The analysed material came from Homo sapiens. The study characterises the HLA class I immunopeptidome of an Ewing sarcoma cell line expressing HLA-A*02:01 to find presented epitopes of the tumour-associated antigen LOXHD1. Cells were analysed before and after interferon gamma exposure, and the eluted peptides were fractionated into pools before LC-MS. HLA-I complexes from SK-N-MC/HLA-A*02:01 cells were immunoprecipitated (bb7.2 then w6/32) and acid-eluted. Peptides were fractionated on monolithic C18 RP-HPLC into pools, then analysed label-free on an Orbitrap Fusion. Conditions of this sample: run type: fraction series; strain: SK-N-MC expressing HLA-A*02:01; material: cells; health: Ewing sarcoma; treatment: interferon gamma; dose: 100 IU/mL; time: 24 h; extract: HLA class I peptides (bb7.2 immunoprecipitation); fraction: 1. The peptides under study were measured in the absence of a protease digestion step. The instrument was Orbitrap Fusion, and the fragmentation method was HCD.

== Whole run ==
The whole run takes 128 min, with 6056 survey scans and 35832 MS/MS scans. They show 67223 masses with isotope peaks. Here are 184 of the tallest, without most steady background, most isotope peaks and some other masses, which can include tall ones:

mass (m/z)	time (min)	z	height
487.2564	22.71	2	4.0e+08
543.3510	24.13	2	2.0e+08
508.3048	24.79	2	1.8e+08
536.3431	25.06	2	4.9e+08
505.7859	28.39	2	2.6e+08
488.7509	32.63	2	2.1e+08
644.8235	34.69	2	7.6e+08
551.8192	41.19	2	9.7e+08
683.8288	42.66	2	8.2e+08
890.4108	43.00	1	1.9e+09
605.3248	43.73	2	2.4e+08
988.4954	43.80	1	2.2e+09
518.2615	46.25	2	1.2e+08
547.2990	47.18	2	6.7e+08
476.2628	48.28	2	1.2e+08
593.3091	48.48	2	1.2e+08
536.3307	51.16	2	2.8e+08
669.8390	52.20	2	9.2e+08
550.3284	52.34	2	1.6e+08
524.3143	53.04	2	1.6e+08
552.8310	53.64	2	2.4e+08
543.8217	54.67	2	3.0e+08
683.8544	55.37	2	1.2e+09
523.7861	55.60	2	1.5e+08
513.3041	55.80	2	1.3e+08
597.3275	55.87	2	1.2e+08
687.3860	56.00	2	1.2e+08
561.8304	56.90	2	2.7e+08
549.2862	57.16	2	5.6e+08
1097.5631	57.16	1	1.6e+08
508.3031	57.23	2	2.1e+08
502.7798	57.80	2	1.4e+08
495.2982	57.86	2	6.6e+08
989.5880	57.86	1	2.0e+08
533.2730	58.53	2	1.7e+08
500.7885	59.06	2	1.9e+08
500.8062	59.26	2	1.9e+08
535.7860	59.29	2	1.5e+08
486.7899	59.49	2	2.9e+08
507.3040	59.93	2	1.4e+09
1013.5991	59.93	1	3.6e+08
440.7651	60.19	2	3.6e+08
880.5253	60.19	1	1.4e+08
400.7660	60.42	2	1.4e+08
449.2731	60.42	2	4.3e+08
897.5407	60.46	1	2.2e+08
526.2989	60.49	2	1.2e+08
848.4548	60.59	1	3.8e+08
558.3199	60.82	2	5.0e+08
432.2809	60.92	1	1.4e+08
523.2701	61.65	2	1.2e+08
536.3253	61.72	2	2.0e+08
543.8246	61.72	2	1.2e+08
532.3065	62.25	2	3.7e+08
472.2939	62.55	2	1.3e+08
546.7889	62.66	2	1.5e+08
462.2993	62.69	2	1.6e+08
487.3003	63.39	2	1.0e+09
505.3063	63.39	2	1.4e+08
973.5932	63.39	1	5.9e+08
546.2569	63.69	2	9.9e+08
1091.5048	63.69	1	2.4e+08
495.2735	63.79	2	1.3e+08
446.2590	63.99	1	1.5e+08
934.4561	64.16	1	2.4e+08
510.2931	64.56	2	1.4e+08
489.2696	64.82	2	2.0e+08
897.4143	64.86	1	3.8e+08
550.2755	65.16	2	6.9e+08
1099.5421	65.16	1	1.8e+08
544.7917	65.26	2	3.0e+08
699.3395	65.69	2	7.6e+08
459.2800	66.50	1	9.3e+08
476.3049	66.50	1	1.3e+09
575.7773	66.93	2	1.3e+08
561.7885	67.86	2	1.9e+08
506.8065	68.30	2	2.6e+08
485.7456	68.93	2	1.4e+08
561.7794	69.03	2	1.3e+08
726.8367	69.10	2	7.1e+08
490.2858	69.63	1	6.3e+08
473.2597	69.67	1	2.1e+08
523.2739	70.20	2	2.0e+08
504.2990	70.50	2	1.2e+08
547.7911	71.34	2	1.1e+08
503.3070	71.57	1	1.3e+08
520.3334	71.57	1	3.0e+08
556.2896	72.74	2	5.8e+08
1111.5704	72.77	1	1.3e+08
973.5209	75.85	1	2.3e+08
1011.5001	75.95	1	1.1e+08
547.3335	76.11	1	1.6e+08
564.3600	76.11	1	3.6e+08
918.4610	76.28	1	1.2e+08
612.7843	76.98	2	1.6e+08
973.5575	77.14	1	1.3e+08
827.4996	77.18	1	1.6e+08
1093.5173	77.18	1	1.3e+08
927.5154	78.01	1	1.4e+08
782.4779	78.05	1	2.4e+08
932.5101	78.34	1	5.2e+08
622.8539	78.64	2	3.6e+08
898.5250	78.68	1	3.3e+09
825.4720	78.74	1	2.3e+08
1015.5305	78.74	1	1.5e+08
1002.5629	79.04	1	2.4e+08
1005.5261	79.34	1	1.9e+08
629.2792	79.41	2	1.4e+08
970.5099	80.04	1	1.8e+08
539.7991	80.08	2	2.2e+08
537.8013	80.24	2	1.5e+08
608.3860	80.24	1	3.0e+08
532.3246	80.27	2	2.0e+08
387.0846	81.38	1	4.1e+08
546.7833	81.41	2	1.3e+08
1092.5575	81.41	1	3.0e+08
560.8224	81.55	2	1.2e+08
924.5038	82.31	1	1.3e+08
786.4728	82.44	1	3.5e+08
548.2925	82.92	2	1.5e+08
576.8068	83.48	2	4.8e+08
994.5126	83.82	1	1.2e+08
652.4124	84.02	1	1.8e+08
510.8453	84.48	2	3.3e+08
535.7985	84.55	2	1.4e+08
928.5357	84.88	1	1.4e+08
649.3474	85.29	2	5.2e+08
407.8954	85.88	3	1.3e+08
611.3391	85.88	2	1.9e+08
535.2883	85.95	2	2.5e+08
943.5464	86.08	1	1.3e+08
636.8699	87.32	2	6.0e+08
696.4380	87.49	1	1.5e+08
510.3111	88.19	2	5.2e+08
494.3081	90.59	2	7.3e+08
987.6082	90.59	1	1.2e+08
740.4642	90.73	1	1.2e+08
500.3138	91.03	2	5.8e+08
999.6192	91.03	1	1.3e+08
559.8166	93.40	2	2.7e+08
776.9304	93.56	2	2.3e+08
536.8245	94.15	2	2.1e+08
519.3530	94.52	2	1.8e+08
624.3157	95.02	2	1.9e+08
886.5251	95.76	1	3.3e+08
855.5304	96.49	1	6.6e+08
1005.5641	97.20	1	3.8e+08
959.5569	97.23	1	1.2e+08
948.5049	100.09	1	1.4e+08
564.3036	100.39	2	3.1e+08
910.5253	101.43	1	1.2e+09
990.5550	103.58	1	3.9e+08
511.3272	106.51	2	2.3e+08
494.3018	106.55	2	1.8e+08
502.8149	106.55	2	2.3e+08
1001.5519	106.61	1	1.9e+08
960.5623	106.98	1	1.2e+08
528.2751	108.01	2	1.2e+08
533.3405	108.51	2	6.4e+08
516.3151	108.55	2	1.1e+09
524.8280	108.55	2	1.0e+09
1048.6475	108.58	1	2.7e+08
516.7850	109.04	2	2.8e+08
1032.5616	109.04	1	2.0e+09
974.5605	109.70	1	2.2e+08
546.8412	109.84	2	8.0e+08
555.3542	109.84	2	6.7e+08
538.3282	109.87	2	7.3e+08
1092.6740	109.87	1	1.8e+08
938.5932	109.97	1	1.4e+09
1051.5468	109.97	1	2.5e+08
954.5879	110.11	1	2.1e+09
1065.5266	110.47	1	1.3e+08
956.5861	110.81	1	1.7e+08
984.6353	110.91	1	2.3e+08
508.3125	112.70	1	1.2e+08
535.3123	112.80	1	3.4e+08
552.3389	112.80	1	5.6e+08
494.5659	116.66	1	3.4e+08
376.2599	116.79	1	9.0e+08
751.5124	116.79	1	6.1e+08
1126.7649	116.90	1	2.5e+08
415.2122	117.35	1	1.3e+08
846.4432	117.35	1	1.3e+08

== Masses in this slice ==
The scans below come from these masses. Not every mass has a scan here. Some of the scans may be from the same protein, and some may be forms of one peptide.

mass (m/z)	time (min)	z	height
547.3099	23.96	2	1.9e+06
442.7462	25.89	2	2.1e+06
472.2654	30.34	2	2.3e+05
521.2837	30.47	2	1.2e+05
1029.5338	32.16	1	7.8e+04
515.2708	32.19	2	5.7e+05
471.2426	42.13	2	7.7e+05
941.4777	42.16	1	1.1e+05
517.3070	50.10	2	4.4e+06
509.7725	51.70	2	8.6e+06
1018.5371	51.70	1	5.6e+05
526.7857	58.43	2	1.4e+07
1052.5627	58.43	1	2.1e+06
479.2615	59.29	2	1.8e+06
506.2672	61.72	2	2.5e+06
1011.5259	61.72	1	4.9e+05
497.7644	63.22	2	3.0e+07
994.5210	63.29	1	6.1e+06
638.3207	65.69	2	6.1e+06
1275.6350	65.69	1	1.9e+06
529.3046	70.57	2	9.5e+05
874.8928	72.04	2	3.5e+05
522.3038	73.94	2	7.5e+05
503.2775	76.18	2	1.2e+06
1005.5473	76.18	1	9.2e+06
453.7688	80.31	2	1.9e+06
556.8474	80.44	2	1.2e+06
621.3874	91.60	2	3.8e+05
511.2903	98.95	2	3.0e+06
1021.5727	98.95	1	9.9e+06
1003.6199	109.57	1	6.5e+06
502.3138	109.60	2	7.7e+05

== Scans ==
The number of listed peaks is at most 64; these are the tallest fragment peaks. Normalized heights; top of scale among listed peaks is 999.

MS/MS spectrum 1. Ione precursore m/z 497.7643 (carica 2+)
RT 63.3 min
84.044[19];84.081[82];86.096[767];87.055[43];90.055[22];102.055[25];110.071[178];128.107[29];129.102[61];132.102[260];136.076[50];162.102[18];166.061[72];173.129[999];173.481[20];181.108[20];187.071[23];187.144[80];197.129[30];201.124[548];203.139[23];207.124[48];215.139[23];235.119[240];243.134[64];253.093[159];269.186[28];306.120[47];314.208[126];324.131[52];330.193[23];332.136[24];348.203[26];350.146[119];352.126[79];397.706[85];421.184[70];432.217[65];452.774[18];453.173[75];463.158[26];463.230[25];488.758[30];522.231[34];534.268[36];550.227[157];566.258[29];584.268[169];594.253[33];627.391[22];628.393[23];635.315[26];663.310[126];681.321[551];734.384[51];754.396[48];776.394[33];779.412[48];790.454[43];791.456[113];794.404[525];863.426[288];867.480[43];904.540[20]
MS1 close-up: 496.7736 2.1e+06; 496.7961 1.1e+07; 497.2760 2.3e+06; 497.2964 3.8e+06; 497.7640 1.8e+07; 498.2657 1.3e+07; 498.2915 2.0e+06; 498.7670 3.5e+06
Putative peptide: SLLPHDAEL (confidence 0.99)
Source protein: Zinc finger SWIM domain-containing protein 6 (ZSWIM6, Q9HCJ5)
Labelled peaks: 132.102 [y1 +L] | 584.268 [y5] | 681.321 [y6 +P] | 794.404 [y7 +L] | 397.706 [y7 2+] | 201.124 [b2 +SL] | 314.208 [b3 +L] | 734.384 [b7] | 863.426 [b8 +E] | 432.217 [b8 2+] | 243.134 [y2-H2O] | 566.258 [y5-H2O] | 663.310 [y6-H2O] | 776.394 [y7-H2O] | 173.129 [a2] | 488.758 [prec-H2O 2+] | 187.071 [int DA] | 207.124 [int PH-CO] | 235.119 [int PH] | 253.093 [int HD] | 324.131 [int HDA] | 348.203 [int LPH] | 350.146 [int PHD] | 421.184 [int PHDA] | 453.173 [int HDAE] | 463.230 [int LPHD] | 550.227 [int PHDAE] | 84.044 [Imm-E-H2O] | 86.096 [Imm-L/I] | 102.055 [Imm-E] | 110.071 [Imm-H]

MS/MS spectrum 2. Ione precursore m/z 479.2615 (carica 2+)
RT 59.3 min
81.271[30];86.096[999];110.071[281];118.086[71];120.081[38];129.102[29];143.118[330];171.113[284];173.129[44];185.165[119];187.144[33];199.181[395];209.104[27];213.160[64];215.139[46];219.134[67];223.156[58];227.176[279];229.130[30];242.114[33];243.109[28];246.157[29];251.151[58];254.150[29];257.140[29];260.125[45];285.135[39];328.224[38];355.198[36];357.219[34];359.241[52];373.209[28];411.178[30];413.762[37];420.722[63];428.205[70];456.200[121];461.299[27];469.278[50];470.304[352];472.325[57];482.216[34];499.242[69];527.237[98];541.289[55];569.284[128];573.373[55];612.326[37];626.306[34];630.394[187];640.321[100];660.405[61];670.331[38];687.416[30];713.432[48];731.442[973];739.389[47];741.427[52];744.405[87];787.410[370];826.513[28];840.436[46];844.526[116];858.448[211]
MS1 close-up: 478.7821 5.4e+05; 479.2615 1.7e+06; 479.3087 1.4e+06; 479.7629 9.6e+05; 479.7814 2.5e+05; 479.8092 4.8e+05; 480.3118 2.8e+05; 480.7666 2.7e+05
Putative peptide: VAGNFHITV (confidence 0.99)
Source protein: Endoplasmic reticulum-Golgi intermediate compartment protein 2 (ERGIC2, Q96RQ1)
Labelled peaks: 118.086 [y1 +V] | 219.134 [y2 +T] | 469.278 [y4 +HI] | 787.410 [y7 +GNF] | 858.448 [y8 +A] | 171.113 [b2 +VA] | 626.306 [b6] | 739.389 [b7 +I] | 840.436 [b8 +T] | 420.722 [b8 2+] | 143.118 [a2] | 243.109 [int AGN] | 456.200 [int GNFH] | 86.096 [Imm-L/I] | 110.071 [Imm-H] | 120.081 [Imm-F]

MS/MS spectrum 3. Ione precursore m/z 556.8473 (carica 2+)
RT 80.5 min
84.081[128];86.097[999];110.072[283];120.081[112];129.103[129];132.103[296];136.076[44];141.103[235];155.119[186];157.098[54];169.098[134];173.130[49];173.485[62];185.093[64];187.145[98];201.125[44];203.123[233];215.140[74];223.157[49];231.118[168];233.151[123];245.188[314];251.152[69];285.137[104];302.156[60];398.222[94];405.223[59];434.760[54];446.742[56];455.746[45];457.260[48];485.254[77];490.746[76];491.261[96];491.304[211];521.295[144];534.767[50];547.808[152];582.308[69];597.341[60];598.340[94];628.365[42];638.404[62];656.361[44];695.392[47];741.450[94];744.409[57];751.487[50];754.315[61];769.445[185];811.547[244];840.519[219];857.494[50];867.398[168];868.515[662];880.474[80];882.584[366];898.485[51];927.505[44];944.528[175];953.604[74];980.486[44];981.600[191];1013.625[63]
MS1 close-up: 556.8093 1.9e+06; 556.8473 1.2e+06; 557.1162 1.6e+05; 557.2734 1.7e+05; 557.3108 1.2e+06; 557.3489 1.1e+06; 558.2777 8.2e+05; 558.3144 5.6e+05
Putative peptide: VMAPRTVLLL (confidence 0.95)
Source protein: HLA class I histocompatibility antigen, B alpha chain (HLA-B, P01889)
Labelled peaks: 132.103 [y1 +L] | 245.188 [y2 +L] | 811.547 [y7] | 882.584 [y8 +A] | 1013.625 [y9 +M] | 231.118 [b2 +VM] | 302.156 [b3 +A] | 656.361 [b6 +PRT] | 868.515 [b8 +VL] | 434.760 [b8 2+] | 981.600 [b9 +L] | 491.304 [b9 2+] | 203.123 [a2] | 628.365 [a6] | 840.519 [a8] | 953.604 [a9] | 173.130 [int TV-CO] | 201.125 [int TV] | 86.097 [Imm-L/I]
Probable co-eluting peptide: APSLFHLNTL (2+), giving 169.098 [b2] | 233.151 [y2] | 597.341 [y5] | 744.409 [y6] | 857.494 [y7] | 880.474 [b8] | 944.528 [y8]

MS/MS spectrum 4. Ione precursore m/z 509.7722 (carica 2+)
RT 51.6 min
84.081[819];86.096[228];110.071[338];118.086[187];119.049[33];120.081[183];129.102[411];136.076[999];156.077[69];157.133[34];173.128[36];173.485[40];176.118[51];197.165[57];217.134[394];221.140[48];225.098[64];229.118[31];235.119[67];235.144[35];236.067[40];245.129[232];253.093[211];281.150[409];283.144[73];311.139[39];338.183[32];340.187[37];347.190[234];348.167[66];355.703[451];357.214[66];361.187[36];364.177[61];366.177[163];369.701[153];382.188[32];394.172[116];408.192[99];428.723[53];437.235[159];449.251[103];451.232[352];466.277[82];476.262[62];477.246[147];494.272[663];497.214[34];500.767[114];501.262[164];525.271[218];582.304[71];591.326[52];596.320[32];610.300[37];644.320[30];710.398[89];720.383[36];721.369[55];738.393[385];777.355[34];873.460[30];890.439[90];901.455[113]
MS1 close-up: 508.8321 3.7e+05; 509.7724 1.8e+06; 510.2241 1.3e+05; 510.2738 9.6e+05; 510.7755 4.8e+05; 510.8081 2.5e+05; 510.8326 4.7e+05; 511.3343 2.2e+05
Putative peptide: KLDHPFYV (confidence 0.99)
Source protein: HMG box-containing protein 1 (HBP1, O60381)
Labelled peaks: 118.086 [y1 +V] | 281.150 [y2 +Y] | 525.271 [y4 +PF] | 777.355 [y6 +DH] | 890.439 [y7 +L] | 357.214 [b3 +KLD] | 494.272 [b4 +H] | 591.326 [b5 +P] | 738.393 [b6 +F] | 369.701 [b6 2+] | 901.455 [b7 +Y] | 451.232 [b7 2+] | 340.187 [b3-NH3] | 476.262 [b4-H2O] | 477.246 [b4-NH3] | 720.383 [b6-H2O] | 721.369 [b6-NH3] | 361.187 [b6-NH3 2+] | 466.277 [a4] | 710.398 [a6] | 873.460 [a7] | 500.767 [prec-H2O 2+] | 501.262 [prec-NH3 2+] | 217.134 [int PF-CO] | 225.098 [int DH-CO] | 229.118 [int LD] | 235.119 [int HP] | 245.129 [int PF] | 253.093 [int DH] | 283.144 [int FY-CO] | 311.139 [int FY] | 366.177 [int LDH] | 382.188 [int HPF] | 408.192 [int PFY] | 497.214 [int DHPF] | 84.081 [Imm-K-NH3] | 86.096 [Imm-L/I] | 110.071 [Imm-H] | 120.081 [Imm-F] | 136.076 [Imm-Y]

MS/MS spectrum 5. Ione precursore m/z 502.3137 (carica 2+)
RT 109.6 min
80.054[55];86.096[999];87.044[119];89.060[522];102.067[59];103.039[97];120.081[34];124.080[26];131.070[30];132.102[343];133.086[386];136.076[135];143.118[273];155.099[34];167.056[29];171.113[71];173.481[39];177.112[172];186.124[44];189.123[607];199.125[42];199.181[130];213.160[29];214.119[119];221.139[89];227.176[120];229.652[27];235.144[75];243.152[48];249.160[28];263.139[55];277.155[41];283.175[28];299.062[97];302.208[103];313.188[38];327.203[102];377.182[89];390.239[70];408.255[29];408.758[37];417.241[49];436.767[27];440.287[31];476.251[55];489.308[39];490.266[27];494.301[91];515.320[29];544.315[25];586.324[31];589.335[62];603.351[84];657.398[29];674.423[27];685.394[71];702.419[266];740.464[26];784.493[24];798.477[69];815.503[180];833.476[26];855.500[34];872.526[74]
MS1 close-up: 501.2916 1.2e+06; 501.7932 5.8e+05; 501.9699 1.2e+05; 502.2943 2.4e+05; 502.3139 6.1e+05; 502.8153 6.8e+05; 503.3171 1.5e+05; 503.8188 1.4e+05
Putative peptide: LLYVNVIGL (confidence 0.99)
Source protein: Prolyl endopeptidase-like (PREPL, Q4J6C6)
Labelled peaks: 132.102 [y1 +L] | 189.123 [y2 +G] | 302.208 [y3 +I] | 515.320 [y5 +NV] | 227.176 [b2 +LL] | 390.239 [b3 +Y] | 489.308 [b4 +V] | 603.351 [b5 +N] | 702.419 [b6 +V] | 815.503 [b7 +I] | 872.526 [b8 +G] | 171.113 [y2-H2O] | 586.324 [b5-NH3] | 685.394 [b6-NH3] | 798.477 [b7-NH3] | 855.500 [b8-NH3] | 199.181 [a2] | 674.423 [a6] | 186.124 [int VN-CO] | 213.160 [int VI] | 214.119 [int VN] | 235.144 [int YV-CO] | 249.160 [int LY-CO] | 263.139 [int YV] | 277.155 [int LY] | 313.188 [int VNV] | 327.203 [int NVI] | 377.182 [int YVN] | 476.251 [int YVNV] | 490.266 [int LYVN] | 86.096 [Imm-L/I] | 136.076 [Imm-Y]

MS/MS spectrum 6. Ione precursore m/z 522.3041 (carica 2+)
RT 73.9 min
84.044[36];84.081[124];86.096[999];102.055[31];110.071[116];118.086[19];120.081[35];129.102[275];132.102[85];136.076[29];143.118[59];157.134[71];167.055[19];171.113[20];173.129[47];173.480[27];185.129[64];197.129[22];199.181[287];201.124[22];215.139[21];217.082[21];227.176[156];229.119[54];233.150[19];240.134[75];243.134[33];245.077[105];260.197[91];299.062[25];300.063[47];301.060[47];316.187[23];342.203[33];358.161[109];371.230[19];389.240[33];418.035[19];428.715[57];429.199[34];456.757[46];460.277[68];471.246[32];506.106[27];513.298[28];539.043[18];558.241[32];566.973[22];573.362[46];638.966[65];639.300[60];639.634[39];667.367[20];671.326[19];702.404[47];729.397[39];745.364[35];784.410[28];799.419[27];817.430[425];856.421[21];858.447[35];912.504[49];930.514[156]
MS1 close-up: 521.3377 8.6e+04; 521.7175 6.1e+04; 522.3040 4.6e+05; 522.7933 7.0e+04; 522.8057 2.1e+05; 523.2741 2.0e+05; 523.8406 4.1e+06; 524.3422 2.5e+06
Putative peptide: ILDELAEKL (confidence 0.99)
Source protein: Endophilin-A2 (SH3GL1, Q99961)
Labelled peaks: 132.102 [y1 +L] | 260.197 [y2 +K] | 389.240 [y3 +E] | 460.277 [y4 +A] | 573.362 [y5 +L] | 702.404 [y6 +E] | 817.430 [y7 +D] | 930.514 [y8 +L] | 227.176 [b2 +IL] | 342.203 [b3 +D] | 471.246 [b4 +E] | 784.410 [b7 +LAE] | 912.504 [b8 +K] | 456.757 [b8 2+] | 371.230 [y3-H2O] | 799.419 [y7-H2O] | 199.181 [a2] | 513.298 [prec-H2O 2+] | 157.134 [int LA-CO] | 185.129 [int LA] | 201.124 [int LD-CO] | 215.139 [int EL-CO] | 217.082 [int DE-CO] | 229.119 [int LD] | 243.134 [int EL] | 245.077 [int DE] | 358.161 [int LDE] | 429.199 [int DELA] | 84.044 [Imm-E-H2O] | 84.081 [Imm-K-NH3] | 86.096 [Imm-L/I] | 102.055 [Imm-E]

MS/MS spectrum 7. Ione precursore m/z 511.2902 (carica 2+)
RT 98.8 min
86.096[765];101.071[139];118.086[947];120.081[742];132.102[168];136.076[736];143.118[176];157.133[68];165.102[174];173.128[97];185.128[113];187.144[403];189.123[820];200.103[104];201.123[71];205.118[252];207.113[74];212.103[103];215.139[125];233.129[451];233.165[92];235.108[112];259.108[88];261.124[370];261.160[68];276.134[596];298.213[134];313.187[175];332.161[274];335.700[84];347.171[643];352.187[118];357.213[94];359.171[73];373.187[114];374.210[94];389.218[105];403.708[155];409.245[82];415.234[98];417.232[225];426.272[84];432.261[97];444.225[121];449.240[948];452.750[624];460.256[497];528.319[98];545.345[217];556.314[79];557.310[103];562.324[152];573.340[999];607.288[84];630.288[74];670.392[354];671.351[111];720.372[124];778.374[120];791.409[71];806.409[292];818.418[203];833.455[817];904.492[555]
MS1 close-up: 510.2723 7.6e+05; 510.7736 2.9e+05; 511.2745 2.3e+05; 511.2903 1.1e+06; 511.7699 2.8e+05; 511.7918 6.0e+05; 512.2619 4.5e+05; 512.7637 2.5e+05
Putative peptide: FQALLPYAV (confidence 0.99)
Source protein: E3 ubiquitin-protein ligase UBR5 (UBR5, O95071)
Labelled peaks: 118.086 [y1 +V] | 189.123 [y2 +A] | 352.187 [y3 +Y] | 449.240 [y4 +P] | 562.324 [y5 +L] | 276.134 [b2 +FQ] | 347.171 [b3 +A] | 460.256 [b4 +L] | 573.340 [b5 +L] | 670.392 [b6 +P] | 833.455 [b7 +Y] | 904.492 [b8 +A] | 259.108 [b2-NH3] | 556.314 [b5-NH3] | 432.261 [a4] | 545.345 [a5] | 157.133 [int AL-CO] | 185.128 [int AL] | 200.103 [int QA] | 207.113 [int YA-CO] | 233.129 [int PY-CO] | 235.108 [int YA] | 261.124 [int PY] | 298.213 [int ALL] | 313.187 [int QAL] | 332.161 [int PYA] | 374.210 [int LPY] | 426.272 [int QALL] | 86.096 [Imm-L/I] | 101.071 [Imm-Q] | 120.081 [Imm-F] | 136.076 [Imm-Y]

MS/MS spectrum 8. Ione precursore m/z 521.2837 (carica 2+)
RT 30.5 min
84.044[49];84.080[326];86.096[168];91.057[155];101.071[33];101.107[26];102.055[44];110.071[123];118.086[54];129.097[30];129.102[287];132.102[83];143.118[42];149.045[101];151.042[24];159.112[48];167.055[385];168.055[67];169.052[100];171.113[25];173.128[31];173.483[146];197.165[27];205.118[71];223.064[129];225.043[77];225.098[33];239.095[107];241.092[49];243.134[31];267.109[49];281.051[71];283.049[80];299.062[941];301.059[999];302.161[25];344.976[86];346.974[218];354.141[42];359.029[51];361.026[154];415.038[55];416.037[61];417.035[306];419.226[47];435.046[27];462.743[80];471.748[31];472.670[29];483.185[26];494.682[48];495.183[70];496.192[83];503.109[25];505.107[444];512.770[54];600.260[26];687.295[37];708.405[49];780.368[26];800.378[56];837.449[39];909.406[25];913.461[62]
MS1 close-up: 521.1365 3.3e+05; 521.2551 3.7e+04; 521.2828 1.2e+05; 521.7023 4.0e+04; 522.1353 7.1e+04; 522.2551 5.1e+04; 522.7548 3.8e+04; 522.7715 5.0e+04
Putative peptide: KLLSHEESV (confidence 0.90)
Source protein: HMG box-containing protein 1 (HBP1, O60381)
Labelled peaks: 118.086 [y1 +V] | 205.118 [y2 +S] | 600.260 [y5 +HEE] | 687.295 [y6 +S] | 800.378 [y7 +L] | 913.461 [y8 +L] | 708.405 [b6] | 837.449 [b7 +E] | 419.226 [b7 2+] | 462.743 [b8 2+ +S] | 101.107 [a1] | 512.770 [prec-NH3 2+] | 84.044 [Imm-E-H2O] | 84.080 [Imm-K-NH3] | 86.096 [Imm-L/I] | 102.055 [Imm-E] | 110.071 [Imm-H]

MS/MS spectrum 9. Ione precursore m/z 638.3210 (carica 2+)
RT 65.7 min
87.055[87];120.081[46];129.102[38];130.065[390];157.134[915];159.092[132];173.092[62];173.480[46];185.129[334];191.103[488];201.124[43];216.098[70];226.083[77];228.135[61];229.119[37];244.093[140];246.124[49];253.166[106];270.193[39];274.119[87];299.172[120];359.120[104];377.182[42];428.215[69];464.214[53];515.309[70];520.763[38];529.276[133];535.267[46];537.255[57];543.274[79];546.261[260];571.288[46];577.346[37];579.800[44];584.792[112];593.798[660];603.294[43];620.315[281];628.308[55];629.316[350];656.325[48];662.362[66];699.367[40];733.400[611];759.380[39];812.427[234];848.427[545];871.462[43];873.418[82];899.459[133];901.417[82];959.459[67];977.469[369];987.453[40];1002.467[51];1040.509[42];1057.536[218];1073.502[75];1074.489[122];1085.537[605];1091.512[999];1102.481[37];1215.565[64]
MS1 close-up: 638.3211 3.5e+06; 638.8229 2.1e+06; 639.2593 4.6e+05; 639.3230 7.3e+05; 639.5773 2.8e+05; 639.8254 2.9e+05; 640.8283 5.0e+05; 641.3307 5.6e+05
Putative peptide: ALNEDLRSWTA (confidence 0.99)
Source protein: HLA class I histocompatibility antigen, B alpha chain (HLA-B, P01889) (or a close relative)
Labelled peaks: 191.103 [y2 +TA] | 377.182 [y3 +W] | 464.214 [y4 +S] | 620.315 [y5 +R] | 733.400 [y6 +L] | 848.427 [y7 +D] | 977.469 [y8 +E] | 1091.512 [y9 +N] | 546.261 [y9 2+] | 185.129 [b2 +AL] | 299.172 [b3 +N] | 428.215 [b4 +E] | 656.325 [b6 +DL] | 812.427 [b7 +R] | 899.459 [b8 +S] | 1085.537 [b9 +W] | 543.274 [b9 2+] | 593.798 [b10 2+ +T] | 173.092 [y2-H2O] | 603.294 [y5-NH3] | 959.459 [y8-H2O] | 1073.502 [y9-H2O] | 1074.489 [y9-NH3] | 537.255 [y9-H2O 2+] | 584.792 [b10-H2O 2+] | 157.134 [a2] | 871.462 [a8] | 629.316 [prec-H2O 2+] | 201.124 [int DL-CO] | 216.098 [int NE-CO] | 226.083 [int NE-H2O] | 228.135 [int LN] | 229.119 [int DL] | 244.093 [int NE] | 246.124 [int SW-CO] | 270.193 [int LR] | 274.119 [int SW] | 359.120 [int NED] | 87.055 [Imm-N] | 159.092 [Imm-W]

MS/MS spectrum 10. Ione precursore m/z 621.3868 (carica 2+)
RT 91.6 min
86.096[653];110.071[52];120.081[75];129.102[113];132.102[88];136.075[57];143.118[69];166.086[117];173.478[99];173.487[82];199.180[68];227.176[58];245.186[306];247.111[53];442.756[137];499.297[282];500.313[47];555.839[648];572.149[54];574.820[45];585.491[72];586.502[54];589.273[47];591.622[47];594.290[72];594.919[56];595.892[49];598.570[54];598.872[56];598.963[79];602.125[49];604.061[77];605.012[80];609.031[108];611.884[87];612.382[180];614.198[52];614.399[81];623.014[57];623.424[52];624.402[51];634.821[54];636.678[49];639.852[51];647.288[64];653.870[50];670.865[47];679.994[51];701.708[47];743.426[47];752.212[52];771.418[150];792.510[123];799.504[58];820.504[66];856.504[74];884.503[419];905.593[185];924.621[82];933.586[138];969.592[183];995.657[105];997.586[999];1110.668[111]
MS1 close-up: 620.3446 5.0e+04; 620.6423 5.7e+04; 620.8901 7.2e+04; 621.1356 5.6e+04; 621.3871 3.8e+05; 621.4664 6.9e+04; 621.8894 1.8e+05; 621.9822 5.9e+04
Compared with scan 3, this peptide measures about 129.08 Da heavier. Shared peaks include that scan's y1 and y2. Shifted by that mass, divided by the ion's charge: that scan's b8 to 997.586 (b9 here), b8 2+ to 499.297 (b9 2+ here), b9 to 1110.668 (b10 here), b9 2+ to 555.839 (b10 2+ here).
Putative peptide: VM(ox)APRTVLLLL (confidence 0.99)
Source protein: HLA class I histocompatibility antigen, B alpha chain (HLA-B, P01889)
Labelled peaks: 132.102 [y1 +L] | 245.186 [y2 +L] | 924.621 [y8] | 995.657 [y9 +A] | 247.111 [b2 +VM(ox)] | 771.418 [b7] | 884.503 [b8 +L] | 442.756 [b8 2+] | 997.586 [b9 +L] | 499.297 [b9 2+] | 1110.668 [b10 +L] | 555.839 [b10 2+] | 227.176 [y2-H2O] | 820.504 [b8-CH4SO] | 933.586 [b9-CH4SO] | 743.426 [a7] | 856.504 [a8] | 969.592 [a9] | 612.382 [prec-H2O 2+] | 86.096 [Imm-L/I]

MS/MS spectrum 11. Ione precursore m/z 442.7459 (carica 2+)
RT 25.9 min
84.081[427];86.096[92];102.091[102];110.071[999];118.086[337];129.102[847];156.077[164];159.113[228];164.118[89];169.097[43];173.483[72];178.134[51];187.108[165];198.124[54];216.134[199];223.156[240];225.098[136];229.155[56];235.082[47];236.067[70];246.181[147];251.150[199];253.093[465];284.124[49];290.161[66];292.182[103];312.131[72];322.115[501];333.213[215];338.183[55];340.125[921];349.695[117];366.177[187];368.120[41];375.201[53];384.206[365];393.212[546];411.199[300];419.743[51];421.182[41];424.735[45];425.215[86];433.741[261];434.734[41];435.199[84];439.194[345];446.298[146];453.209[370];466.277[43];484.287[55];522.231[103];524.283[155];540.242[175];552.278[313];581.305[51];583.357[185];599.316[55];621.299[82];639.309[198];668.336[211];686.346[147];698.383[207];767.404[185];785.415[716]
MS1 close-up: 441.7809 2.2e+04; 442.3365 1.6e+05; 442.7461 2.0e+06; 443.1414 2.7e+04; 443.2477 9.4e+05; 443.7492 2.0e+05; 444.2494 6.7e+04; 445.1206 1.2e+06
Putative peptide: VSDHISKV (confidence 0.99)
Source protein: Constitutive coactivator of peroxisome proliferator-activated receptor gamma (FAM120B, Q96EK7)
Labelled peaks: 118.086 [y1 +V] | 246.181 [y2 +K] | 333.213 [y3 +S] | 446.298 [y4 +I] | 583.357 [y5 +H] | 292.182 [y5 2+] | 698.383 [y6 +D] | 349.695 [y6 2+] | 785.415 [y7 +S] | 393.212 [y7 2+] | 187.108 [b2 +VS] | 439.194 [b4 +DH] | 552.278 [b5 +I] | 639.309 [b6 +S] | 767.404 [b7 +K] | 384.206 [b7 2+] | 229.155 [y2-NH3] | 169.097 [b2-H2O] | 284.124 [b3-H2O] | 421.182 [b4-H2O] | 621.299 [b6-H2O] | 375.201 [b7-H2O 2+] | 159.113 [a2] | 411.199 [a4] | 524.283 [a5] | 433.741 [prec-H2O 2+] | 198.124 [int SK-H2O] | 216.134 [int SK] | 223.156 [int HI-CO] | 225.098 [int DH-CO] | 251.150 [int HI] | 253.093 [int DH] | 322.115 [int SDH-H2O] | 338.183 [int HIS] | 340.125 [int SDH] | 366.177 [int DHI] | 453.209 [int SDHI] | 466.277 [int HISK] | 84.081 [Imm-K-NH3] | 86.096 [Imm-L/I] | 110.071 [Imm-H]

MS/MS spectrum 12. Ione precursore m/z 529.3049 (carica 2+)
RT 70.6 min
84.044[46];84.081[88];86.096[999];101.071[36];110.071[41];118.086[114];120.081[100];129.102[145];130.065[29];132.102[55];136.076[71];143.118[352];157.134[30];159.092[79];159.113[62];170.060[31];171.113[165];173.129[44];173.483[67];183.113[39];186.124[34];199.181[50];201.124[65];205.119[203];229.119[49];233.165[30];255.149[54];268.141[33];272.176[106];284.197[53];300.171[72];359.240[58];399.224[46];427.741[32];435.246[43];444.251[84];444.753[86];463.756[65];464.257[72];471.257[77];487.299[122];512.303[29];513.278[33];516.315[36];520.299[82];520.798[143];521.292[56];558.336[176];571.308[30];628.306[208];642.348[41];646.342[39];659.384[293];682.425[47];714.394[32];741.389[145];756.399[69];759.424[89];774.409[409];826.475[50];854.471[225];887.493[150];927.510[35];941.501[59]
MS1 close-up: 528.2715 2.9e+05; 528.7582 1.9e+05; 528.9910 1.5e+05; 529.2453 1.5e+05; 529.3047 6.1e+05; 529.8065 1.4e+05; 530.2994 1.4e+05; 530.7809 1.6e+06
Putative peptide: GLLDTAQRAL (confidence 0.99)
Source protein: Zinc finger protein 324A (ZNF324, O75467) (or a close relative)
Labelled peaks: 132.102 [y1 +L] | 359.240 [y3 +RA] | 487.299 [y4 +Q] | 558.336 [y5 +A] | 659.384 [y6 +T] | 774.409 [y7 +D] | 887.493 [y8 +L] | 444.251 [y8 2+] | 171.113 [b2 +GL] | 284.197 [b3 +L] | 399.224 [b4 +D] | 571.308 [b6 +TA] | 463.756 [b9 2+ +QRA] | 756.399 [y7-H2O] | 435.246 [y8-H2O 2+] | 143.118 [a2] | 520.299 [prec-H2O 2+] | 201.124 [int LD-CO] | 229.119 [int LD] | 84.044 [Imm-Q-NH3] | 86.096 [Imm-L/I] | 101.071 [Imm-Q] | 444.753 [y8 2+ iso1] | 464.257 [b9 2+ iso1]

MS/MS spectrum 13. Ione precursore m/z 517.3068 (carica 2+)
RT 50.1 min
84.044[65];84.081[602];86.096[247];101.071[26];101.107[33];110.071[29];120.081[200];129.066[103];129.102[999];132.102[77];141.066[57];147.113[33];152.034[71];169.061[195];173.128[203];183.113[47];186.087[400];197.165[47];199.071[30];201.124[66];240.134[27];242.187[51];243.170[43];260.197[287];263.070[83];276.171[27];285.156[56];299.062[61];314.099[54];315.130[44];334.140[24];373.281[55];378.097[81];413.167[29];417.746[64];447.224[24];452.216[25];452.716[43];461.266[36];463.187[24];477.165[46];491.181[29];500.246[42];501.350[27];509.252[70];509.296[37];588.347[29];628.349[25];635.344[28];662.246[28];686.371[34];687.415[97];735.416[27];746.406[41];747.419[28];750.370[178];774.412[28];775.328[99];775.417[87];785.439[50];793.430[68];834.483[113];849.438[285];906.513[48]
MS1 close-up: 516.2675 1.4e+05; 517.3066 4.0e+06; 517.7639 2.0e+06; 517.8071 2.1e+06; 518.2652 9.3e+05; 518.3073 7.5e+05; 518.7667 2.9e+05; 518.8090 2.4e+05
Putative peptide: KLAQDAFKI (confidence 0.30) or KIMSLSNKL (confidence 0.15) or something unlisted (confidence 0.55)
Source protein: Zinc finger SWIM domain-containing protein 6 (ZSWIM6, Q9HCJ5) (or a close relative), if the peptide is right
Labelled peaks (first sequence): 132.102 [y1 +I] | 260.197 [y2 +K] | 242.187 [b2 +KL] | 774.412 [b7] | 243.170 [y2-NH3] | 101.107 [a1] | 84.044 [Imm-Q-NH3] | 84.081 [Imm-K-NH3] | 86.096 [Imm-L/I] | 101.071 [Imm-Q] | 120.081 [Imm-F]
Probable co-eluting peptide: GQVDM(ox)DIKL (2+), giving 186.087 [b2] | 285.156 [b3] | 373.281 [y3] | 635.344 [y5] | 662.246 [b6] | 750.370 [y6] | 775.328 [b7] | 849.438 [y7]

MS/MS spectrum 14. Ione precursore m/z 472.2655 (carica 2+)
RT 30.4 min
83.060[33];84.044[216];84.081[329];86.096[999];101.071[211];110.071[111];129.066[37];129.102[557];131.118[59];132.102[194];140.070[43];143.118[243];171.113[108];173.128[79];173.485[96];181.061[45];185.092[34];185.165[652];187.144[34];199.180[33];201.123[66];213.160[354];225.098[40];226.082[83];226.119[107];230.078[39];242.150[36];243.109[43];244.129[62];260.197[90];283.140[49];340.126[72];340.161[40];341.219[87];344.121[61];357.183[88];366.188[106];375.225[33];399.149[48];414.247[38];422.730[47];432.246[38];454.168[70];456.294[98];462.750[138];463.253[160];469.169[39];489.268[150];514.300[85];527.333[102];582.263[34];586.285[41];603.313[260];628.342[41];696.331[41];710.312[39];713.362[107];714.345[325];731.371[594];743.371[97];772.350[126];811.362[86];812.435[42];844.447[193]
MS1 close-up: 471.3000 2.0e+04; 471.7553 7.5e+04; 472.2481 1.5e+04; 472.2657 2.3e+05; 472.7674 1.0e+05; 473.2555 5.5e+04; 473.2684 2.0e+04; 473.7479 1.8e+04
Putative peptide: VLQNGGDKL (confidence 0.99)
Source protein: Stearoyl-CoA desaturase (SCD, O00767)
Labelled peaks: 132.102 [y1 +L] | 260.197 [y2 +K] | 375.225 [y3 +D] | 432.246 [y4 +G] | 489.268 [y5 +G] | 603.313 [y6 +N] | 731.371 [y7 +Q] | 366.188 [y7 2+] | 844.447 [y8 +L] | 422.730 [y8 2+] | 213.160 [b2 +VL] | 341.219 [b3 +Q] | 812.435 [b8] | 586.285 [y6-NH3] | 713.362 [y7-H2O] | 714.345 [y7-NH3] | 357.183 [y7-H2O 2+] | 185.165 [a2] | 230.078 [int GGD] | 242.150 [int LQ] | 243.109 [int QN] | 244.129 [int DK] | 344.121 [int NGGD] | 84.044 [Imm-Q-NH3] | 84.081 [Imm-K-NH3] | 86.096 [Imm-L/I] | 101.071 [Imm-Q]

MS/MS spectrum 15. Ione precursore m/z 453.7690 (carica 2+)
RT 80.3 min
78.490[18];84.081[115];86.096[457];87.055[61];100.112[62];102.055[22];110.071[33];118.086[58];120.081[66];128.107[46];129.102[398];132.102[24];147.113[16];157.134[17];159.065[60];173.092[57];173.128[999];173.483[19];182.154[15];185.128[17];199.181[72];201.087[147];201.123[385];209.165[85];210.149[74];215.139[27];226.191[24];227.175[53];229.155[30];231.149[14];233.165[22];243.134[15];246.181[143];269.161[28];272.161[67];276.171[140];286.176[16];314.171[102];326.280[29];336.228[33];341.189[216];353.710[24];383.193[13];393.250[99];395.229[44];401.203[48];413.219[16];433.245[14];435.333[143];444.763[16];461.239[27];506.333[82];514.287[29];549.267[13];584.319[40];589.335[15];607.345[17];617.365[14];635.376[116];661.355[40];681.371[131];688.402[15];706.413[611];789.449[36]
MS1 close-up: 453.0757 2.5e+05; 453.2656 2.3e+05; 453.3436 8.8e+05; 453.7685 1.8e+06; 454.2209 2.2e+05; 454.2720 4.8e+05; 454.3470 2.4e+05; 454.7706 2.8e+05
Putative peptide: SLAEIFKV (confidence 0.99)
Source protein: Volume-regulated anion channel subunit LRRC8B (LRRC8B, Q6P9F7)
Labelled peaks: 118.086 [y1 +V] | 246.181 [y2 +K] | 393.250 [y3 +F] | 506.333 [y4 +I] | 635.376 [y5 +E] | 706.413 [y6 +A] | 353.710 [y6 2+] | 201.123 [b2 +SL] | 272.161 [b3 +A] | 401.203 [b4 +E] | 514.287 [b5 +I] | 661.355 [b6 +F] | 789.449 [b7 +K] | 395.229 [b7 2+] | 229.155 [y2-NH3] | 617.365 [y5-H2O] | 688.402 [y6-H2O] | 383.193 [b4-H2O] | 173.128 [a2] | 444.763 [prec-H2O 2+] | 157.134 [int LA-CO] | 173.092 [int AE-CO] | 185.128 [int LA] | 201.087 [int AE] | 215.139 [int EI-CO] | 243.134 [int EI] | 276.171 [int FK] | 314.171 [int LAE] | 461.239 [int AEIF] | 84.081 [Imm-K-NH3] | 86.096 [Imm-L/I] | 102.055 [Imm-E] | 120.081 [Imm-F]

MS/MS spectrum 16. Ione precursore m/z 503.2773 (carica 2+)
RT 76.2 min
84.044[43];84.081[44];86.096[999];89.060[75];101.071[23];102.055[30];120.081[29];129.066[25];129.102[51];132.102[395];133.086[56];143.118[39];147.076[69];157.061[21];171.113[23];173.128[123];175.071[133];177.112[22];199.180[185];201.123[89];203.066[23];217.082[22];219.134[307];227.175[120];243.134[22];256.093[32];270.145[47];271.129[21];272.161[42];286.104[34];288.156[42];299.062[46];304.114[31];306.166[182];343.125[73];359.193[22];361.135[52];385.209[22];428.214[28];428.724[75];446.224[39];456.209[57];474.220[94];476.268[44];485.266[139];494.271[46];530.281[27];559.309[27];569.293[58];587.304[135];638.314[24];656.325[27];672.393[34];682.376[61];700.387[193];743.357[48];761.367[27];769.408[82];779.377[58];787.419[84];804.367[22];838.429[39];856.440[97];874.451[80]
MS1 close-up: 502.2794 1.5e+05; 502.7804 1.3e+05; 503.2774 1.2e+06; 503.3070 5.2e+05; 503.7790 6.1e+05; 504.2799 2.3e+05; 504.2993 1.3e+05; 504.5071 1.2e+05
Putative peptide: ILSDTGISSL (confidence 0.99)
Source protein: Tubulin-specific chaperone E (TBCE, Q15813)
Labelled peaks: 132.102 [y1 +L] | 219.134 [y2 +S] | 306.166 [y3 +S] | 476.268 [y5 +GI] | 779.377 [y8 +SDT] | 227.175 [b2 +IL] | 530.281 [b5 +SDT] | 587.304 [b6 +G] | 700.387 [b7 +I] | 787.419 [b8 +S] | 874.451 [b9 +S] | 201.123 [y2-H2O] | 288.156 [y3-H2O] | 559.309 [y6-H2O] | 761.367 [y8-H2O] | 569.293 [b6-H2O] | 682.376 [b7-H2O] | 769.408 [b8-H2O] | 856.440 [b9-H2O] | 199.180 [a2] | 672.393 [a7] | 494.271 [prec-H2O 2+] | 143.118 [int GI-CO] | 147.076 [int SS-CO] | 157.061 [int SS-H2O] | 171.113 [int GI] | 175.071 [int SS] | 203.066 [int SD] | 217.082 [int DT] | 272.161 [int TGI] | 286.104 [int SDT-H2O] | 304.114 [int SDT] | 359.193 [int TGIS] | 361.135 [int SDTG] | 86.096 [Imm-L/I]

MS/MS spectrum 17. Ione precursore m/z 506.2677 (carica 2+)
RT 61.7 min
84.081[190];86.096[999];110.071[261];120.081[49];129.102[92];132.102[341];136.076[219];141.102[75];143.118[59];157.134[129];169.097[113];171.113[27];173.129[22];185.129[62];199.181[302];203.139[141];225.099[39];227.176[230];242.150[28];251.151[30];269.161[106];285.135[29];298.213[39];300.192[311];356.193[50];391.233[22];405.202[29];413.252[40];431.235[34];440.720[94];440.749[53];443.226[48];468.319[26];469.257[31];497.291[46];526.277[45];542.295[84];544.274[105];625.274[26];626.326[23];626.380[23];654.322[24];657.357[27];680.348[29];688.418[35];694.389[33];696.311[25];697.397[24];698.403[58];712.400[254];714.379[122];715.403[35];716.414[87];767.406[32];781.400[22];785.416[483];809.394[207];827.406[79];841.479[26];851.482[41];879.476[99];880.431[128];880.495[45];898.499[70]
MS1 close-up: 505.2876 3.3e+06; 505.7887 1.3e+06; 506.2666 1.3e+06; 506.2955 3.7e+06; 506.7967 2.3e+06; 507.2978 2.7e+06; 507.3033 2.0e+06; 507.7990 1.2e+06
Putative peptide: ALFHGPGEAL (confidence 0.90)
Source protein: 40-kDa huntingtin-associated protein (F8A1, P23610)
Labelled peaks: 132.102 [y1 +L] | 203.139 [y2 +A] | 827.406 [y8] | 185.129 [b2 +AL] | 469.257 [b4 +FH] | 526.277 [b5 +G] | 680.348 [b7 +PG] | 809.394 [b8 +E] | 405.202 [b8 2+] | 880.431 [b9 +A] | 440.720 [b9 2+] | 157.134 [a2] | 781.400 [a8] | 86.096 [Imm-L/I] | 110.071 [Imm-H] | 120.081 [Imm-F]

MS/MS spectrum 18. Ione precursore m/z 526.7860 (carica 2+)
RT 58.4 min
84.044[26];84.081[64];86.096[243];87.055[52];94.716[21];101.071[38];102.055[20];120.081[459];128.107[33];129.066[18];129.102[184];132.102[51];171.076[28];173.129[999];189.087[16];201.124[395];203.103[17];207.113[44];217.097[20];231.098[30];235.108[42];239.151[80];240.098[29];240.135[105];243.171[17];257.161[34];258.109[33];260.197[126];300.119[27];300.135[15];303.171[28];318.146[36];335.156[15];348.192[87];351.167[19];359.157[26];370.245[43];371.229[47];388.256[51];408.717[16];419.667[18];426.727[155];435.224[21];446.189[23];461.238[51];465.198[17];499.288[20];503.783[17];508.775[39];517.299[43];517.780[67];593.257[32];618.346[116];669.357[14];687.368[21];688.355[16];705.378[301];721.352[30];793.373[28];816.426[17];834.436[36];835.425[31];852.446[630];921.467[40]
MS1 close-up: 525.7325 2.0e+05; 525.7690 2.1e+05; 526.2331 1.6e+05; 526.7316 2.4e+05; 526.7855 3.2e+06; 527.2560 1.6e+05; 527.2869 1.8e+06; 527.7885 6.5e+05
Putative peptide: SLFSTEQKL (confidence 0.99)
Source protein: MORC family CW-type zinc finger protein 3 (MORC3, Q14149)
Labelled peaks: 132.102 [y1 +L] | 260.197 [y2 +K] | 388.256 [y3 +Q] | 517.299 [y4 +E] | 618.346 [y5 +T] | 705.378 [y6 +S] | 852.446 [y7 +F] | 426.727 [y7 2+] | 201.124 [b2 +SL] | 348.192 [b3 +F] | 435.224 [b4 +S] | 793.373 [b7 +TEQ] | 921.467 [b8 +K] | 461.238 [b8 2+] | 243.171 [y2-NH3] | 370.245 [y3-H2O] | 371.229 [y3-NH3] | 499.288 [y4-H2O] | 687.368 [y6-H2O] | 688.355 [y6-NH3] | 834.436 [y7-H2O] | 835.425 [y7-NH3] | 173.129 [a2] | 517.780 [prec-H2O 2+] | 171.076 [int ST-H2O] | 189.087 [int ST] | 203.103 [int TE-CO] | 207.113 [int FS-CO] | 217.097 [int FS-H2O] | 231.098 [int TE] | 235.108 [int FS] | 240.098 [int EQ-H2O] | 257.161 [int QK] | 258.109 [int EQ] | 359.157 [int TEQ] | 446.189 [int STEQ] | 465.198 [int FSTE] | 84.044 [Imm-E-H2O] | 84.081 [Imm-K-NH3] | 86.096 [Imm-L/I] | 101.071 [Imm-Q] | 102.055 [Imm-E] | 120.081 [Imm-F]

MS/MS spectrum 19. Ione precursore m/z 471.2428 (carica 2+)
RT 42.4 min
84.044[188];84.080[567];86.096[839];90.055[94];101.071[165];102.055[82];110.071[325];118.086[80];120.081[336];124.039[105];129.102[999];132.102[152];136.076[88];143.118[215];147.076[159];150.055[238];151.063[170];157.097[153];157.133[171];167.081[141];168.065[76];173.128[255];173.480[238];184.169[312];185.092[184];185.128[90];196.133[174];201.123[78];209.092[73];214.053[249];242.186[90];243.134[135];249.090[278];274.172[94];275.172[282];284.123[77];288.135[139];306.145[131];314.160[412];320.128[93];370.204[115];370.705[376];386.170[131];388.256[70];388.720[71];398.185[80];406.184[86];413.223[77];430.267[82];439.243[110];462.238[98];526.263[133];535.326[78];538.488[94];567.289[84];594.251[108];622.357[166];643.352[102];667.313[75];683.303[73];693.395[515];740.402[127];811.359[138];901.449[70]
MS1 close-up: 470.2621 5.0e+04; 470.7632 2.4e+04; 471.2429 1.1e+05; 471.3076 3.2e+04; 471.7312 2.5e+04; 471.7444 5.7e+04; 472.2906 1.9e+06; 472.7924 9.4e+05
Putative peptide: TM(ox)ASFLKGA (confidence 0.99)
Source protein: Drebrin-like protein (DBNL, Q9UJU6)
Labelled peaks: 90.055 [y1 +A] | 147.076 [y2 +G] | 275.172 [y3 +K] | 388.256 [y4 +L] | 535.326 [y5 +F] | 622.357 [y6 +S] | 693.395 [y7 +A] | 249.090 [b2 +TM(ox)] | 320.128 [b3 +A] | 667.313 [b6 +SFL] | 185.092 [b2-CH4SO] | 439.243 [prec-CH4SO 2+] | 462.238 [prec-H2O 2+] | 288.135 [int ASF-H2O] | 306.145 [int ASF] | 84.080 [Imm-K-NH3] | 86.096 [Imm-L/I] | 120.081 [Imm-F]

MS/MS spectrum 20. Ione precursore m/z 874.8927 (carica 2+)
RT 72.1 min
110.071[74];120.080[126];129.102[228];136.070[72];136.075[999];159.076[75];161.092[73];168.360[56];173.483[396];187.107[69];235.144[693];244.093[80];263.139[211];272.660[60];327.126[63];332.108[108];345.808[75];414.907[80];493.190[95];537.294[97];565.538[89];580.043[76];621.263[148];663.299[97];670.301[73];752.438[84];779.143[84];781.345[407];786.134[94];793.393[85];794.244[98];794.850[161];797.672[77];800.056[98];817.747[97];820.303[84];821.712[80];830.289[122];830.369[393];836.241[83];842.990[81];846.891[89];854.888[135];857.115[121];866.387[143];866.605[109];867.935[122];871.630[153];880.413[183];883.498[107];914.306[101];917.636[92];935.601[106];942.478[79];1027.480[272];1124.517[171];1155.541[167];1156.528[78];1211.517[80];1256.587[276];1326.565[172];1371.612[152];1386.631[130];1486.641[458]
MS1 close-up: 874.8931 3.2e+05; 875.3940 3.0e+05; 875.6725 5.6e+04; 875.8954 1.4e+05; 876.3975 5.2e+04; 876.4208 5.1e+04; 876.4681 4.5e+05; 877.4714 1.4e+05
Putative peptide: YVDDTQFVRFDSDAA (confidence 0.99)
Source protein: HLA class I histocompatibility antigen, B alpha chain (HLA-B, P01889) (or a close relative)
Labelled peaks: 161.092 [y2 +AA] | 781.345 [y7] | 880.413 [y8 +V] | 1027.480 [y9 +F] | 1155.541 [y10 +Q] | 1256.587 [y11 +T] | 1371.612 [y12 +D] | 1486.641 [y13 +D] | 263.139 [b2 +YV] | 493.190 [b4 +DD] | 1386.631 [b11] | 794.850 [b13 2+ +SD] | 830.369 [b14 2+ +A] | 235.144 [a2] | 332.108 [int DDT] | 120.080 [Imm-F] | 136.075 [Imm-Y]

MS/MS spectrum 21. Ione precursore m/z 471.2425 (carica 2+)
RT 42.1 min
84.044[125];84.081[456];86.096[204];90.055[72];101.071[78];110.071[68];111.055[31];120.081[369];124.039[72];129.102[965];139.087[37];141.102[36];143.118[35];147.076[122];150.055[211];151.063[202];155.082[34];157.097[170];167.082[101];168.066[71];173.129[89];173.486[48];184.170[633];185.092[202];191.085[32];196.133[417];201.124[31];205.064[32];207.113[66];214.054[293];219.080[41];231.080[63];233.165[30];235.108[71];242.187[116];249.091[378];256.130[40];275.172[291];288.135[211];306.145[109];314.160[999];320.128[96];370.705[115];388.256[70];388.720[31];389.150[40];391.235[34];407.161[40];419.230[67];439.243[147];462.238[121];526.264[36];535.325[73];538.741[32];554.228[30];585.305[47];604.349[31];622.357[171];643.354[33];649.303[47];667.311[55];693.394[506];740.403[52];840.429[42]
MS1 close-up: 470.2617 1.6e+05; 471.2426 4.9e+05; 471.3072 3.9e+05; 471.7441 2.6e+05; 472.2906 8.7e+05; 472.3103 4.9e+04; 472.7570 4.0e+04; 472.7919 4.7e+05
The same precursor as scan 19 and at about the same time. Recurring here: scan 19's b6, y1, y2, y3, y4, y5, y6 and y7.
Putative peptide: TM(ox)ASFLKGA (confidence 0.99)
Source protein: Drebrin-like protein (DBNL, Q9UJU6)
Labelled peaks: 90.055 [y1 +A] | 147.076 [y2 +G] | 275.172 [y3 +K] | 388.256 [y4 +L] | 535.325 [y5 +F] | 622.357 [y6 +S] | 693.394 [y7 +A] | 840.429 [y8 +M(ox)] | 249.091 [b2 +TM(ox)] | 320.128 [b3 +A] | 407.161 [b4 +S] | 554.228 [b5 +F] | 667.311 [b6 +L] | 604.349 [y6-H2O] | 185.092 [b2-CH4SO] | 231.080 [b2-H2O] | 256.130 [b3-CH4SO] | 389.150 [b4-H2O] | 649.303 [b6-H2O] | 439.243 [prec-CH4SO 2+] | 462.238 [prec-H2O 2+] | 288.135 [int ASF-H2O] | 306.145 [int ASF] | 419.230 [int ASFL] | 84.081 [Imm-K-NH3] | 86.096 [Imm-L/I] | 120.081 [Imm-F]

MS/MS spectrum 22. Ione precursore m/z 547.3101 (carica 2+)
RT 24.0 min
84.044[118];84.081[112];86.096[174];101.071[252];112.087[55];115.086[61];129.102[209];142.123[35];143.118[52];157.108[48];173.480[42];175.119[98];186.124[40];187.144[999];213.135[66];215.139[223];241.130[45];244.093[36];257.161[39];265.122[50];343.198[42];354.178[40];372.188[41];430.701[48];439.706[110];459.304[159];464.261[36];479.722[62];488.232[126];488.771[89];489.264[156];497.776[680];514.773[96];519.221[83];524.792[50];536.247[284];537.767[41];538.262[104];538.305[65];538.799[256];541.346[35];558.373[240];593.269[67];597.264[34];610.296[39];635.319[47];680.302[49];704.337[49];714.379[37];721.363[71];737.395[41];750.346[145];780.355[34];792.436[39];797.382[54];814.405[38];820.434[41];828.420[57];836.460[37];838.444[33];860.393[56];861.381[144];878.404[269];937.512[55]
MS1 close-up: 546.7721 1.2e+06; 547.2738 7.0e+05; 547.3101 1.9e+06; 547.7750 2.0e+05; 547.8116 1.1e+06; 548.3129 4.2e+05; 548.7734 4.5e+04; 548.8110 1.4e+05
Putative peptide: RTYDGKVRV (confidence 0.99)
Source protein: Endoribonuclease Dicer (DICER1, Q9UPY3)
Labelled peaks: 558.373 [y5] | 836.460 [y7 +YD] | 937.512 [y8 +T] | 536.247 [b4] | 593.269 [b5 +G] | 721.363 [b6 +K] | 820.434 [b7 +V] | 488.771 [b8 2+ +R] | 257.161 [y2-NH3] | 541.346 [y5-NH3] | 241.130 [b2-NH3] | 519.221 [b4-NH3] | 704.337 [b6-NH3] | 792.436 [a7] | 538.305 [prec-H2O 2+] | 538.799 [prec-NH3 2+] | 84.081 [Imm-K-NH3] | 112.087 [Imm-R-NH3]
Probable co-eluting peptide: TLQDKQNM(ox)V (2+), giving 215.139 [b2] | 265.122 [y2] | 343.198 [b3] | 635.319 [y5] | 714.379 [b6] | 750.346 [y6] | 828.420 [b7] | 878.404 [y7]

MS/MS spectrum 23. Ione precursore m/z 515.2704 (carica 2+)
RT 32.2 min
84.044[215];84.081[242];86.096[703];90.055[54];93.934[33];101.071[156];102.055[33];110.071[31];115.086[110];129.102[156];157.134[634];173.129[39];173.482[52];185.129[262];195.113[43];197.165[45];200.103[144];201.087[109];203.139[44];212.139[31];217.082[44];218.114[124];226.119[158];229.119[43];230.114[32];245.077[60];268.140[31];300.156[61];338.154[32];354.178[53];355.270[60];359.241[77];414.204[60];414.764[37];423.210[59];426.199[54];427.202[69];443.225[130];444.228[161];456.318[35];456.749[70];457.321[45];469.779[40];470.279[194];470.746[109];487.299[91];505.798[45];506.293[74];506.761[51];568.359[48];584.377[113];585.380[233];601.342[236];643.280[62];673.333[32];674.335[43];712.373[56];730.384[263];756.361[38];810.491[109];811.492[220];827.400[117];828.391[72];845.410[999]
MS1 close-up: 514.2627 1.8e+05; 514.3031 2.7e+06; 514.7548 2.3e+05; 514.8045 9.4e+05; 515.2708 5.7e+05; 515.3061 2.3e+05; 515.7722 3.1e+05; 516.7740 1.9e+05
Putative peptide: ALDENQRLA (confidence 0.99)
Source protein: Large ribosomal subunit protein mL46 (MRPL46, Q9H2W6)
Labelled peaks: 90.055 [y1 +A] | 203.139 [y2 +L] | 359.241 [y3 +R] | 487.299 [y4 +Q] | 601.342 [y5 +N] | 730.384 [y6 +E] | 845.410 [y7 +D] | 423.210 [y7 2+] | 185.129 [b2 +AL] | 300.156 [b3 +D] | 827.400 [b7] | 414.204 [b7 2+] | 470.746 [b8 2+ +L] | 712.373 [y6-H2O] | 828.391 [y7-NH3] | 157.134 [a2] | 506.761 [prec-NH3 2+] | 217.082 [int DE-CO] | 229.119 [int LD] | 245.077 [int DE] | 84.044 [Imm-E-H2O] | 86.096 [Imm-L/I] | 101.071 [Imm-Q] | 102.055 [Imm-E]
Probable co-eluting peptide: KLLTQPQQA (2+), giving 218.114 [y2] | 355.270 [b3] | 443.225 [y4] | 456.318 [b4] | 584.377 [b5]

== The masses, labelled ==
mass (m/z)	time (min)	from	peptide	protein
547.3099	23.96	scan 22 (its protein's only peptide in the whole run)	RTYDGKVRV	DICER1 (rests on one peptide)
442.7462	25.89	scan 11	VSDHISKV	FAM120B
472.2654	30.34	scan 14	VLQNGGDKL	SCD
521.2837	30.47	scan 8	KLLSHEESV	HBP1
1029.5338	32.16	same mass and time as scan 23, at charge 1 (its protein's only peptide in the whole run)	ALDENQRLA	MRPL46 (rests on one peptide)
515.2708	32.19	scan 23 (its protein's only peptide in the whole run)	ALDENQRLA	MRPL46 (rests on one peptide)
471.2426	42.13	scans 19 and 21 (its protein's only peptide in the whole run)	TM(ox)ASFLKGA	DBNL (rests on one peptide)
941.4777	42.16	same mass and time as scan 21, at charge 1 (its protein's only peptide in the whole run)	TM(ox)ASFLKGA	DBNL (rests on one peptide)
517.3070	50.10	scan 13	KLAQDAFKI (only a guess)	ZSWIM6 (or a close relative), if the peptide is right
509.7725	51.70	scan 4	KLDHPFYV	HBP1
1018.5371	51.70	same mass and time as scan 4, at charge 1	KLDHPFYV	HBP1
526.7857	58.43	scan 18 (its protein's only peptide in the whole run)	SLFSTEQKL	MORC3 (rests on one peptide)
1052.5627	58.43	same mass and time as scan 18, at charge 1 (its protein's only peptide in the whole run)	SLFSTEQKL	MORC3 (rests on one peptide)
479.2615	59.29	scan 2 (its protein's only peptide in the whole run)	VAGNFHITV	ERGIC2 (rests on one peptide)
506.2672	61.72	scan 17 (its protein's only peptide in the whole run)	ALFHGPGEAL	F8A1 (rests on one peptide)
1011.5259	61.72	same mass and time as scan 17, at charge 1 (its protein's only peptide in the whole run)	ALFHGPGEAL	F8A1 (rests on one peptide)
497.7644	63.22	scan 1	SLLPHDAEL	ZSWIM6
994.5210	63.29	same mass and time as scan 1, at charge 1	SLLPHDAEL	ZSWIM6
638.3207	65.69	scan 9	ALNEDLRSWTA	HLA-B (or a close relative)
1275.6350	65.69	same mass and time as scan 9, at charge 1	ALNEDLRSWTA	HLA-B (or a close relative)
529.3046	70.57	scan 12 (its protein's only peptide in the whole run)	GLLDTAQRAL	ZNF324 (or a close relative) (rests on one peptide)
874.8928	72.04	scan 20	YVDDTQFVRFDSDAA	HLA-B (or a close relative)
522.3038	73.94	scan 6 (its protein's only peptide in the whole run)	ILDELAEKL	SH3GL1 (rests on one peptide)
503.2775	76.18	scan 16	ILSDTGISSL	TBCE
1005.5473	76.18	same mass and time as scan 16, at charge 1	ILSDTGISSL	TBCE
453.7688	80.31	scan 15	SLAEIFKV	LRRC8B
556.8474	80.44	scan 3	VMAPRTVLLL	HLA-B
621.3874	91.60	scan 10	VM(ox)APRTVLLLL	HLA-B
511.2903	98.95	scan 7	FQALLPYAV	UBR5
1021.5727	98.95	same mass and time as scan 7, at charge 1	FQALLPYAV	UBR5
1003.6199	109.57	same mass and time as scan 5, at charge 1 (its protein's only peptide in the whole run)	LLYVNVIGL	PREPL (rests on one peptide)
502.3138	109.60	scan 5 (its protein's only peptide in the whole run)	LLYVNVIGL	PREPL (rests on one peptide)

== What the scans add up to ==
- Scans 3, 9, 10 and 20: 4 peptides of HLA class I histocompatibility antigen, B alpha chain (HLA-B, P01889). These scans cover residues 3-13, 51-65 and 149-159 of its 362 residues. 2 of the peptides could also come from a close relative.
- Scans 4 and 8: 2 peptides of HMG box-containing protein 1 (HBP1, O60381). These scans cover residues 263-271 and 297-304 of its 514 residues.